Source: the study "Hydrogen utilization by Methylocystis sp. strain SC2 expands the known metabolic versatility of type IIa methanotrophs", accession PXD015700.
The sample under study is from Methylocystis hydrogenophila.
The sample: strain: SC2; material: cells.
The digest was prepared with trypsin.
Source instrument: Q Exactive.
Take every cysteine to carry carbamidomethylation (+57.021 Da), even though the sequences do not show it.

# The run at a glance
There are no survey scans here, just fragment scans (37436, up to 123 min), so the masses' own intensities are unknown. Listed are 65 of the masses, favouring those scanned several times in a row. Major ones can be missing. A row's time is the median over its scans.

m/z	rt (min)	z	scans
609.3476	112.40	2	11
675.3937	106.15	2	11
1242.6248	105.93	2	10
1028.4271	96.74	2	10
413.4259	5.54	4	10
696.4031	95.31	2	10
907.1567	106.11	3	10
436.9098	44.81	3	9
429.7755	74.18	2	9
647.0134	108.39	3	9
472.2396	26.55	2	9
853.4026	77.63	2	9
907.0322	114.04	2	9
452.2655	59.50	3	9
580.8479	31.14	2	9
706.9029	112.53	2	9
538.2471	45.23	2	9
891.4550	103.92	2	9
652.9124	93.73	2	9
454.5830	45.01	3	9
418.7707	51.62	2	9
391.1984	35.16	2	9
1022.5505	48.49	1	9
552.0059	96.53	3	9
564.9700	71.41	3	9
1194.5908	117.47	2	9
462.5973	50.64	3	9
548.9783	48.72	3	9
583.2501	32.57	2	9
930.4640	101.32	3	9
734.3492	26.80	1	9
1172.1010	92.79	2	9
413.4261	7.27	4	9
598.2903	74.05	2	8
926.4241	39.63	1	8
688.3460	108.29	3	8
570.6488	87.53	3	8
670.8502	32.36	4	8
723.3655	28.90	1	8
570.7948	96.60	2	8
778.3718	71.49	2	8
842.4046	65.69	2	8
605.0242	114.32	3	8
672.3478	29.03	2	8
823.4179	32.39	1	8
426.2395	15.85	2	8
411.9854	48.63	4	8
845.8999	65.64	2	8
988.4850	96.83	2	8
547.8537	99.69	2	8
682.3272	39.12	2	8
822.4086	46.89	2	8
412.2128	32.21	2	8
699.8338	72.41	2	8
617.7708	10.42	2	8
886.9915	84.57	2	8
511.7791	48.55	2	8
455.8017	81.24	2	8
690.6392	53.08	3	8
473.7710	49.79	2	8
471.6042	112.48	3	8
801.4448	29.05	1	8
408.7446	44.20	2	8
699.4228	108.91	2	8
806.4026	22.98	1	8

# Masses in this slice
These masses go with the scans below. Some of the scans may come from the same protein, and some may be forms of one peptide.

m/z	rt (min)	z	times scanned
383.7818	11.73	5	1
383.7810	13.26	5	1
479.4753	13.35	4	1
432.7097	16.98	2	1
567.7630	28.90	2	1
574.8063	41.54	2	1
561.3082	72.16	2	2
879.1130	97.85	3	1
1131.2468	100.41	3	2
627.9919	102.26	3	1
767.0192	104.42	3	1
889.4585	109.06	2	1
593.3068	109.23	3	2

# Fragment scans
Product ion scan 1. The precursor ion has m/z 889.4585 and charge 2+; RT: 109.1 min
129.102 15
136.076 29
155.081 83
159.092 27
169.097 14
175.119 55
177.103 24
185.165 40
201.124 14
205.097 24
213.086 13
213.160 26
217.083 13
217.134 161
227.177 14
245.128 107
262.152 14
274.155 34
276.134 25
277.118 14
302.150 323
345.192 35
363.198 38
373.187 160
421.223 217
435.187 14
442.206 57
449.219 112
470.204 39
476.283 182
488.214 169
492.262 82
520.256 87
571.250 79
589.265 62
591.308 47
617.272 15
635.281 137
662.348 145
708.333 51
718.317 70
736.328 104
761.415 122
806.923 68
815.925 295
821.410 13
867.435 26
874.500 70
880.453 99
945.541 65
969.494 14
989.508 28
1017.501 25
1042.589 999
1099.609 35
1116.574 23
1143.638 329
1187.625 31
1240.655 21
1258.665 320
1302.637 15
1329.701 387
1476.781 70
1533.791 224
Assignment: FPGFADTPALVADLTSR
How sure: near certain, 99%
Competing matches: -
Matched peaks:
mz,ion
1042.59,y10
1329.70,y13
1143.64,y11
302.15,b3
1258.67,y12
815.93,y16^2
1533.79,y15
421.22,a4
476.28,y4
488.21,int. PGFAD
217.13,a2
373.19,int. PGFA
662.35,y6
635.28,b6
761.42,y7
449.22,b4
245.13,b2
736.33,b7
880.45,prec-H2O^2
520.26,b5
155.08,int. PG
492.26,a5
718.32,b7-H2O
1476.78,y14
874.50,y8
806.92,y16-H2O^2
945.54,y9
589.27,int. PGFADT
175.12,y1
708.33,a7
591.31,y5
185.17,int. LV-CO
363.20,y3
345.19,y3-H2O
274.16,a3
989.51,a10
213.16,int. LV
1017.50,b10
276.13,int. GFA
205.10,int. GF
177.10,int. GF-CO
1116.57,b11
1240.66,y12-H2O
617.27,b6-H2O
1302.64,b13
169.10,int. PA
262.15,y2
435.19,int. FADT
217.08,int. DT

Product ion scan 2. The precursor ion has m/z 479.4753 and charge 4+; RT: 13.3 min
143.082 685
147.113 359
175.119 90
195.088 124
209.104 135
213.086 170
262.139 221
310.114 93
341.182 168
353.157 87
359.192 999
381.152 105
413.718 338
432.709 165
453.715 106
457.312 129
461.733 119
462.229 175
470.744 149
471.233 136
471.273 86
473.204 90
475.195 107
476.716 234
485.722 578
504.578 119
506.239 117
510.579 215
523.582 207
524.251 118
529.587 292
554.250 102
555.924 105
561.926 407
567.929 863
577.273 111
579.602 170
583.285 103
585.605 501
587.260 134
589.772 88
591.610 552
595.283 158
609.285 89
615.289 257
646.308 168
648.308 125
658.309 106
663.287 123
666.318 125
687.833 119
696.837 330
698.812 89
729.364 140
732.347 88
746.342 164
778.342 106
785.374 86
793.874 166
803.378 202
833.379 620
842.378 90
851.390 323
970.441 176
Assignment: AAADGHTIAHHSYSHPDK
How sure: near certain, 99%
Competing matches: -
Matched peaks:
mz,ion
359.19,y3
567.93,y15^3
143.08,b2
833.38,y7
485.72,y8^2
591.61,y16^3
147.11,y1
696.84,y12^2
851.39,y15^2
529.59,y14^3
615.29,y17^3
476.72,y8-H2O^2
262.14,y2
510.58,y13^3
970.44,y8
213.09,int. PD
646.31,y11^2
341.18,y3-H2O
793.87,y14^2
746.34,y6
209.10,int. AH
195.09,int. GH
687.83,y12-H2O^2
475.20,int. HSYS
381.15,int. ADGH
583.29,y5
554.25,y9^2
310.11,int. DGH
842.38,y15-H2O^2
589.77,y10^2
785.37,y14-NH3^2

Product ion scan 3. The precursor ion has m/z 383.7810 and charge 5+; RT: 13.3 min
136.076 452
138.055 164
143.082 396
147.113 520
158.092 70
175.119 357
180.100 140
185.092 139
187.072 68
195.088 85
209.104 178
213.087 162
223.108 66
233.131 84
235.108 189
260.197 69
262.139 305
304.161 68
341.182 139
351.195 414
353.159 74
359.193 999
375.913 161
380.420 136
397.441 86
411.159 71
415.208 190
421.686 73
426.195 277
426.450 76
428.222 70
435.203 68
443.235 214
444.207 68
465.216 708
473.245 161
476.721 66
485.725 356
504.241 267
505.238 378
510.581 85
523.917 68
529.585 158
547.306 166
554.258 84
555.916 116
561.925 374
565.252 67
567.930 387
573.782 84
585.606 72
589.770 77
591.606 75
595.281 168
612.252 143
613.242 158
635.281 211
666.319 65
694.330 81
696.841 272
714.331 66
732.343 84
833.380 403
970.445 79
The same neutral mass as scan 2, in a different charge state and at about the same time. Shared peaks include that scan's y8^2, y9^2, y10^2, y12^2, y13^3, y14^3, y15^3 and y16^3.
Assignment: AAADGHTIAHHSYSHPDK
How sure: near certain, 99%
Competing matches: -
Matched peaks:
mz,ion
359.19,y3
147.11,y1
136.08,imm(Y)
833.38,y7
143.08,b2
567.93,y15^3
485.73,y8^2
262.14,y2
696.84,y12^2
209.10,int. AH
213.09,int. PD
529.59,y14^3
180.10,y3^2
341.18,y3-H2O
185.09,int. PD-CO
195.09,int. GH
510.58,y13^3
554.26,y9^2
970.45,y8
589.77,y10^2
591.61,y16^3
187.07,int. AD
476.72,y8-H2O^2

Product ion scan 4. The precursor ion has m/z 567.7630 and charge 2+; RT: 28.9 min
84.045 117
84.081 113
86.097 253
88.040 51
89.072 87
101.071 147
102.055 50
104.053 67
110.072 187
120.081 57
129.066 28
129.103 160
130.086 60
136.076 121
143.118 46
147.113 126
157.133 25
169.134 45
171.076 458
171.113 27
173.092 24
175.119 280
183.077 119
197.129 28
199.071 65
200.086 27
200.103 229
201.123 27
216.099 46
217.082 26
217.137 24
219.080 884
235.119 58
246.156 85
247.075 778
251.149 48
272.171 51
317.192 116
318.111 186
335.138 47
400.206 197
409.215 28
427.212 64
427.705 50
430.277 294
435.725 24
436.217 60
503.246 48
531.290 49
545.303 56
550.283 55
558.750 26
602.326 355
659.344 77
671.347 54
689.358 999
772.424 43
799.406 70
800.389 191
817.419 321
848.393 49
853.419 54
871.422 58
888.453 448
Assignment: DMAQSGDLAAR
How sure: near certain, 99%
Competing matches: -
Matched peaks:
mz,ion
689.36,y7
219.08,a2
247.08,b2
888.45,y9
602.33,y6
817.42,y8
430.28,y4
175.12,y1
86.10,imm(L/I)
200.10,int. AQ
400.21,y8-H2O^2
800.39,y8-NH3
318.11,b3
101.07,imm(Q)
84.05,imm(Q-NH3)
317.19,y3
246.16,y2
799.41,y8-H2O
104.05,imm(M)
436.22,y9-NH3^2
871.42,y9-NH3
545.30,y5
671.35,y7-H2O
88.04,a1
216.10,int. QS
409.22,y8^2
435.73,y9-H2O^2

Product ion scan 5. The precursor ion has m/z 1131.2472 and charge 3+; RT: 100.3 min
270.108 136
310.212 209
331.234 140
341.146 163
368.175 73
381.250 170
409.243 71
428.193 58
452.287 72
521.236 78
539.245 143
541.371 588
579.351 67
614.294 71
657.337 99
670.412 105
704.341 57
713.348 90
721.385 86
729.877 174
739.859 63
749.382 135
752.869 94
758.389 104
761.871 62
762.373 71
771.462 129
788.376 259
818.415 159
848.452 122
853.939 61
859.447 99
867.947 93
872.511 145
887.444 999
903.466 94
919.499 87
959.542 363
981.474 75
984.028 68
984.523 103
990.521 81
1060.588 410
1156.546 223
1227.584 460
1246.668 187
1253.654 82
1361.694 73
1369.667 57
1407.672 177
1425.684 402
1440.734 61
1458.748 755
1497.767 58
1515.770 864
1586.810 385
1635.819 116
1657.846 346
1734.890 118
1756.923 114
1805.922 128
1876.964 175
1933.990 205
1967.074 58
Assignment: GYSLVHMVPGDAPTPIVAAGPDWTSTTEPIIAK
How sure: near certain, 99%
Competing matches: -
Matched peaks:
mz,ion
887.44,b8
1515.77,y14
1458.75,y13
541.37,y5
1227.58,b12
1060.59,y10
1425.68,b14
1586.81,y15
959.54,y9
1657.85,y16
788.38,b7
1156.55,b11
310.21,int. PIV
1933.99,b20
1246.67,y11
1407.67,b14-H2O
1876.96,b19
729.88,y13^2
381.25,int. PIVA
341.15,int. PGDA
818.42,b16^2
872.51,y8
539.25,int. PGDAPT
331.23,y3
270.11,int. PGD
749.38,y14-H2O^2
771.46,y7
1805.92,b18
1734.89,b17
1635.82,b16
1756.92,y17
670.41,y6
758.39,y14^2
984.52,y19^2+i
657.34,b6
859.45,a8
752.87,b15-H2O^2
903.47,b18^2
867.95,b17^2
713.35,b14^2
1361.69,y12
368.18,int. VHM
452.29,int. PIVAA
409.24,int. PTPI
762.37,b15^2+i
614.29,b12^2
984.03,y19^2
579.35,int. PTPIVA
761.87,b15^2
1440.73,y13-H2O
1497.77,y14-H2O
704.34,b14-H2O^2

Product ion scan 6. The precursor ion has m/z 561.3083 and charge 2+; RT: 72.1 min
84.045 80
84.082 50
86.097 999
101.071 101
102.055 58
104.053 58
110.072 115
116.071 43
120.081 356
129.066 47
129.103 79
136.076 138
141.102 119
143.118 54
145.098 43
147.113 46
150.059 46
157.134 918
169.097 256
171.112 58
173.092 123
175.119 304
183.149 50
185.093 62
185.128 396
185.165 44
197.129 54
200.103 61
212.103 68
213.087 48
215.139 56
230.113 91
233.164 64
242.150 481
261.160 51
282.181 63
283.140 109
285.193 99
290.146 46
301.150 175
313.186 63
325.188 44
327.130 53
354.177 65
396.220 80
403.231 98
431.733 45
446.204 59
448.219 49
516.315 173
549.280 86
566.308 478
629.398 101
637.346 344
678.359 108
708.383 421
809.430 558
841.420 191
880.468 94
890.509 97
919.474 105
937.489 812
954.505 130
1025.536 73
Assignment: ALGATAAPFFR
How sure: near certain, 99%
Competing matches: -
Matched peaks:
mz,ion
86.10,imm(L/I)
157.13,a2
937.49,y9
809.43,y7
242.15,b3
566.31,y4
708.38,y6
185.13,b2
120.08,imm(F)
637.35,y5
175.12,y1
169.10,int. AP
301.15,int. GATA
173.09,int. AT
141.10,int. AP-CO
919.47,y9-H2O
101.07,int. GA-CO
285.19,a4
880.47,y8
230.11,int. GAT
549.28,y4-NH3
396.22,b5-H2O
212.10,int. GAT-H2O
313.19,b4
171.11,int. LG
143.12,int. LG-CO
129.07,int. GA
431.73,y8-H2O^2
145.10,int. AT-CO

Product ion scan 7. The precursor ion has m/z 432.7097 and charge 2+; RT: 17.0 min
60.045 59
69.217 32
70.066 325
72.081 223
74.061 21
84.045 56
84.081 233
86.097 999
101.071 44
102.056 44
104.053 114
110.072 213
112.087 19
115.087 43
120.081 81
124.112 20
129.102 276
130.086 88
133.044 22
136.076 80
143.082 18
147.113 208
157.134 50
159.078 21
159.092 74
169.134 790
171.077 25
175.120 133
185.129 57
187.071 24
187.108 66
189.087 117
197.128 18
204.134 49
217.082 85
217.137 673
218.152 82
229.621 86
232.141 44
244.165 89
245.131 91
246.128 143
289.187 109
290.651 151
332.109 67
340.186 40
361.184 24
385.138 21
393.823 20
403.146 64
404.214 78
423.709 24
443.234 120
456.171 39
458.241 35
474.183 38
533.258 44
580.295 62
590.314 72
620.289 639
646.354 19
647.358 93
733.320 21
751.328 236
Assignment: LMSEDAAK
How sure: near certain, 99%
Competing matches: -
Matched peaks:
mz,ion
86.10,imm(L/I)
217.14,a2
620.29,y6
129.10,y1-H2O
751.33,y7
84.08,imm(K-NH3)
147.11,y1
189.09,int. SE-CO
104.05,imm(M)
289.19,y3
245.13,b2
130.09,y1-NH3
217.08,int. SE
218.15,y2
404.21,y4
332.11,int. SED
403.15,int. SEDA
60.05,imm(S)
84.05,imm(E-H2O)
533.26,y5
102.06,imm(E)
115.09,int. AA-CO
423.71,prec-H2O^2
187.07,int. DA
733.32,y7-H2O
159.08,int. DA-CO
143.08,int. AA

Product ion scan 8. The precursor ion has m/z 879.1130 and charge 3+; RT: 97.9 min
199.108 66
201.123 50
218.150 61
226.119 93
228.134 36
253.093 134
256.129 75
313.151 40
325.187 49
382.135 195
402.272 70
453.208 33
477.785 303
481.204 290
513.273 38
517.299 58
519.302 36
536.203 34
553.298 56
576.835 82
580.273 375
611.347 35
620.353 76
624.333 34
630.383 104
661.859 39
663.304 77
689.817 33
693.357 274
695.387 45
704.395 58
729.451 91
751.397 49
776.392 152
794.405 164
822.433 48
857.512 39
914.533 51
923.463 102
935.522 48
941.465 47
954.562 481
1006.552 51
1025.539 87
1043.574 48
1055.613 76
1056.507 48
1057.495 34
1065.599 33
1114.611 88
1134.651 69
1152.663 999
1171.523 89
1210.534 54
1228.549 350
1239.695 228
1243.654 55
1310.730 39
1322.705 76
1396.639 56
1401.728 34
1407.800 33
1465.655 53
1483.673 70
Assignment: DHEVVLTFDDGPASPTPQVLDALAK
How sure: near certain, 99%
Competing matches: -
Matched peaks:
mz,ion
1152.66,y11
954.56,y9
580.27,b5
1228.55,b11
477.79,y9^2
481.20,b4
693.36,b6
1239.70,y12
382.14,b3
794.41,b7
776.39,b7-H2O
253.09,b2
630.38,y6
923.46,b8-H2O
226.12,int. PQ
729.45,y7
1171.52,b10
576.84,y11^2
663.30,b12^2
620.35,y12^2
1055.61,y10
256.13,int. PAS
1483.67,b14
402.27,y4
1134.65,y11-H2O
199.11,int. PT
218.15,y2
517.30,y5
704.40,y14^2
553.30,int. PQVLD
1396.64,b13
1210.53,b11-H2O
1465.66,b14-H2O
201.12,y2-NH3
325.19,int. PQV
1056.51,b9
941.47,b8
695.39,y14-H2O^2
313.15,int. GPAS
1310.73,y13
857.51,y8
519.30,y10-H2O^2
228.13,int. QV
611.35,y12-H2O^2
624.33,int. PQVLDA
453.21,a4
689.82,b13-H2O^2

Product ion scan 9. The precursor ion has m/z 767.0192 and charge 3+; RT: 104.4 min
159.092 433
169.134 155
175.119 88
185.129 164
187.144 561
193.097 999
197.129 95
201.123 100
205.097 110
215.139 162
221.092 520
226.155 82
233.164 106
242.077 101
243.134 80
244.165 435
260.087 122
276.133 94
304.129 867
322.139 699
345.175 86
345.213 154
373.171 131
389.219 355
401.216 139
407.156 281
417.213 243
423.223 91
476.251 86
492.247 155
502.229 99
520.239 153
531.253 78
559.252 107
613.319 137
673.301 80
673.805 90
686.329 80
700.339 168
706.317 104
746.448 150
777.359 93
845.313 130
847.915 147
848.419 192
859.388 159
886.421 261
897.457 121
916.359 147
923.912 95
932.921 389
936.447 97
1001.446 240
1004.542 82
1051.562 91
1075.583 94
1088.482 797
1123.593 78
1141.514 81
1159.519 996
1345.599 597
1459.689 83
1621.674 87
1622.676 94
Assignment: GYTIFGSDLWASDWSHMTPK
How sure: near certain, 99%
Competing matches: -
Matched peaks:
mz,ion
193.10,a2
1159.52,y10
304.13,b3-H2O
1088.48,y9
322.14,b3
1345.60,y11
187.14,int. TI-CO
221.09,b2
244.17,y2
159.09,imm(W)
932.92,y16^2
407.16,int. FGSD
886.42,y7
417.21,b4-H2O
1001.45,y8
700.34,y6
215.14,int. TI
859.39,y15^2
345.21,y3
613.32,y5
373.17,int. GSDL
260.09,int. GSD
205.10,int. FG
242.08,int. GSD-H2O
502.23,int. SDLW
936.45,b9-H2O
197.13,int. TI-H2O
923.91,y16-H2O^2
673.81,y11^2+i
476.25,y4
226.16,y2-H2O
1141.51,y10-H2O
673.30,y11^2

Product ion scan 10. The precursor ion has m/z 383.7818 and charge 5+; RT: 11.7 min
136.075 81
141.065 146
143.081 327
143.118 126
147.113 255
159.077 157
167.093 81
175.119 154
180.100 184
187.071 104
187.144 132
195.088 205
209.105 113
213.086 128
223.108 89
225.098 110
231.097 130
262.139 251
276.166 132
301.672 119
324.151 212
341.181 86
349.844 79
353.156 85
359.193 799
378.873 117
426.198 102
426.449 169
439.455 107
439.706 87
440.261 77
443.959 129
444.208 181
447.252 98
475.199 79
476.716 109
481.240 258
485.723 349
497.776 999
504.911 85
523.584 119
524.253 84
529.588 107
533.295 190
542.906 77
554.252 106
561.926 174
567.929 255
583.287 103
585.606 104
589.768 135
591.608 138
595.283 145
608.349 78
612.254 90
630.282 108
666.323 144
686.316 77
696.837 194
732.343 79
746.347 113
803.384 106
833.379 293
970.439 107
Same neutral mass as scan 2, in a different charge state, but 2 min earlier. Recurring here: scan 2's y8, y8^2, y9^2, y10^2, y12^2, y14^3, y15^3 and y16^3.
Assignment: AAADGHTIAHHSYSHPDK
How sure: near certain, 99%
Competing matches: -
Matched peaks:
mz,ion
359.19,y3
485.72,y8^2
143.08,b2
833.38,y7
567.93,y15^3
147.11,y1
262.14,y2
324.15,y8^3
195.09,int. GH
696.84,y12^2
180.10,y3^2
159.08,int. AD-CO
591.61,y16^3
589.77,y10^2
213.09,int. PD
746.35,y6
209.11,int. AH
225.10,int. HS
476.72,y8-H2O^2
970.44,y8
529.59,y14^3
554.25,y9^2
187.07,int. AD
583.29,y5
341.18,y3-H2O
136.08,imm(Y)
167.09,int. GH-CO

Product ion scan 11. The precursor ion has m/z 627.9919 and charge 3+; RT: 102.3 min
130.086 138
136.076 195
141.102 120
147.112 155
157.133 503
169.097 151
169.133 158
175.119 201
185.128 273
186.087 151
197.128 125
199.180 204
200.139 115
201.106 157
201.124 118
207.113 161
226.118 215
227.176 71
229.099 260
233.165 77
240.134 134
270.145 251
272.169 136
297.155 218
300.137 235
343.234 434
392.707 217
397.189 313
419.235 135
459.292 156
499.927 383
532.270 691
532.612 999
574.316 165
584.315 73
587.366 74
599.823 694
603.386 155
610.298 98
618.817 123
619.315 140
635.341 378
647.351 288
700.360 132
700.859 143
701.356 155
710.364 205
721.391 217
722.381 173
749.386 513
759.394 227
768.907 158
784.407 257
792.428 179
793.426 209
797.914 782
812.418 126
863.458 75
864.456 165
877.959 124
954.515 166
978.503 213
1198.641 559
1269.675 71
Assignment: SSLPPMAPFGLHDLFPR
How sure: near certain, 99%
Competing matches: -
Matched peaks:
mz,ion
797.91,y14^2
599.82,y10^2
1198.64,y10
749.39,y13^2
635.34,y11^2
397.19,int. PPMA
647.35,y5
784.41,y6
270.15,b3-H2O
300.14,int. PMA
392.71,y6^2
175.12,y1
954.52,y8
701.36,y12^2+i
700.86,y12^2
272.17,y2
1269.68,y11

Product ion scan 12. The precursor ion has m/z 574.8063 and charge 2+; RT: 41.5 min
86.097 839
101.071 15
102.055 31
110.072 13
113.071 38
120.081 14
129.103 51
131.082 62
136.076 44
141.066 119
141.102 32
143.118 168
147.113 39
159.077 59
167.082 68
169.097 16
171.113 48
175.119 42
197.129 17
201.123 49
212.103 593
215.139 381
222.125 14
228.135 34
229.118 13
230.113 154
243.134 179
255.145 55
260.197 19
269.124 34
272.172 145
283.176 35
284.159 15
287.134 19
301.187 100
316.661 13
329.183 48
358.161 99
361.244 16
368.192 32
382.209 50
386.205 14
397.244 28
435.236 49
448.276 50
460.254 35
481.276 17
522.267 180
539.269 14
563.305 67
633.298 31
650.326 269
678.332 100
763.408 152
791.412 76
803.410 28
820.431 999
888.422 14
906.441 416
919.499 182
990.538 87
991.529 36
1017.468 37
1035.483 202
Assignment: GTAVGLQSYPR
How sure: near certain, 99%
Competing matches: -
Matched peaks:
mz,ion
820.43,y7
86.10,imm(L/I)
212.10,b3-H2O
650.33,y5
919.50,y8
522.27,y4
143.12,int. AV-CO
230.11,b3
763.41,y6
272.17,y2
141.07,b2-H2O
301.19,a4
990.54,y9
131.08,a2
159.08,b2
255.15,y2-NH3
382.21,y6^2
435.24,y3
329.18,b4
171.11,int. AV
136.08,imm(Y)
175.12,y1
460.25,y8^2
228.14,int. AVG
368.19,b5-H2O
633.30,y5-NH3
803.41,y7-NH3
481.28,b6-H2O
101.07,imm(Q)
386.21,b5
316.66,y5-H2O^2
Probably co-isolated: IEDIDDSTLK, charge 2, m/z 574.79; its peaks: y1 147.11, b2 243.13, y2 260.20, b3 358.16, y3 361.24, y4 448.28, y5 563.31, y6 678.33, y7 791.41, y8 906.44, y9 1035.48

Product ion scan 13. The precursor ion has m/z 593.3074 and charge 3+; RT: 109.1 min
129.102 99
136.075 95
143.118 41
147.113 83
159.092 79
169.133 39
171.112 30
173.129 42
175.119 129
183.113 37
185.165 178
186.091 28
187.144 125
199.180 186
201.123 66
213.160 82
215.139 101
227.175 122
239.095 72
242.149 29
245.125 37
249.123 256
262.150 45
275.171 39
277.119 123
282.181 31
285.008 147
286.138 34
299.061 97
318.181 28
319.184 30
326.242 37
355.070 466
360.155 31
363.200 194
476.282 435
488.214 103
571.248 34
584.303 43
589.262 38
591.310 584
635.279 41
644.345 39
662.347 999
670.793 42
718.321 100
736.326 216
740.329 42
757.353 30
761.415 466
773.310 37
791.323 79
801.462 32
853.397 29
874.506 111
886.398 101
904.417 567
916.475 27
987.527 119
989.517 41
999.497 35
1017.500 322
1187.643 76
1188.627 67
Same neutral mass as scan 1, at another charge and at about the same time. Shared peaks include that scan's y1, y2, y3, y4, y5, y6, y7 and y8.
Assignment: FPGFADTPALVADLTSR
How sure: near certain, 99%
Competing matches: -
Matched peaks:
mz,ion
662.35,y6
591.31,y5
904.42,b9
761.42,y7
476.28,y4
1017.50,b10
736.33,b7
363.20,y3
185.17,int. LV-CO
175.12,y1
187.14,int. LT-CO
874.51,y8
488.21,int. PGFAD
215.14,int. LT
886.40,b9-H2O
718.32,b7-H2O
213.16,int. LV
262.15,y2
635.28,b6
143.12,int. VA-CO
644.35,y6-H2O
589.26,int. PGFADT
245.13,b2
999.50,b10-H2O
286.14,int. VAD
282.18,int. PAL
171.11,int. VA

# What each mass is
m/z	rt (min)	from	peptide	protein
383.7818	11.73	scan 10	AAADGHTIAHHSYSHPDK	Chitooligosaccharide deacetylase (A0ABX6EGB6)
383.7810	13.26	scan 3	AAADGHTIAHHSYSHPDK	Chitooligosaccharide deacetylase (A0ABX6EGB6)
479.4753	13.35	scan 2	AAADGHTIAHHSYSHPDK	Chitooligosaccharide deacetylase (A0ABX6EGB6)
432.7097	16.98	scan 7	LMSEDAAK	Chitooligosaccharide deacetylase (A0ABX6EGB6)
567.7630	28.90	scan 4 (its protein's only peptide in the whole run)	DMAQSGDLAAR	CAP domain-containing protein (A0ABX6EM00) (rests on one peptide)
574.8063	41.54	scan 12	GTAVGLQSYPR	Chitooligosaccharide deacetylase (A0ABX6EGB6)
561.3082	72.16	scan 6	ALGATAAPFFR	Chitooligosaccharide deacetylase (A0ABX6EGB6)
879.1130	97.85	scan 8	DHEVVLTFDDGPASPTPQVLDALAK	Chitooligosaccharide deacetylase (A0ABX6EGB6)
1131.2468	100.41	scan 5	GYSLVHMVPGDAPTPIVAAGPDWTSTTEPIIAK	Chitooligosaccharide deacetylase (A0ABX6EGB6)
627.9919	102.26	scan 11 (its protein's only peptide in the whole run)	SSLPPMAPFGLHDLFPR	Porin (A0A3G8M5N4) (rests on one peptide)
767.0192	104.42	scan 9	GYTIFGSDLWASDWSHMTPK	Chitooligosaccharide deacetylase (A0ABX6EGB6)
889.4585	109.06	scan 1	FPGFADTPALVADLTSR	Chitooligosaccharide deacetylase (A0ABX6EGB6)
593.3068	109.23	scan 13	FPGFADTPALVADLTSR	Chitooligosaccharide deacetylase (A0ABX6EGB6)

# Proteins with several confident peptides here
- Scans 1, 2, 3, 5, 6, 7, 8, 9, 10, 12 and 13: 8 peptides of Chitooligosaccharide deacetylase (F7D13_06580, A0ABX6EGB6, Methylocystis rosea). These scans cover residues 84-94, 100-124, 148-165, 169-176, 189-236 and 278-310 of its 340 residues.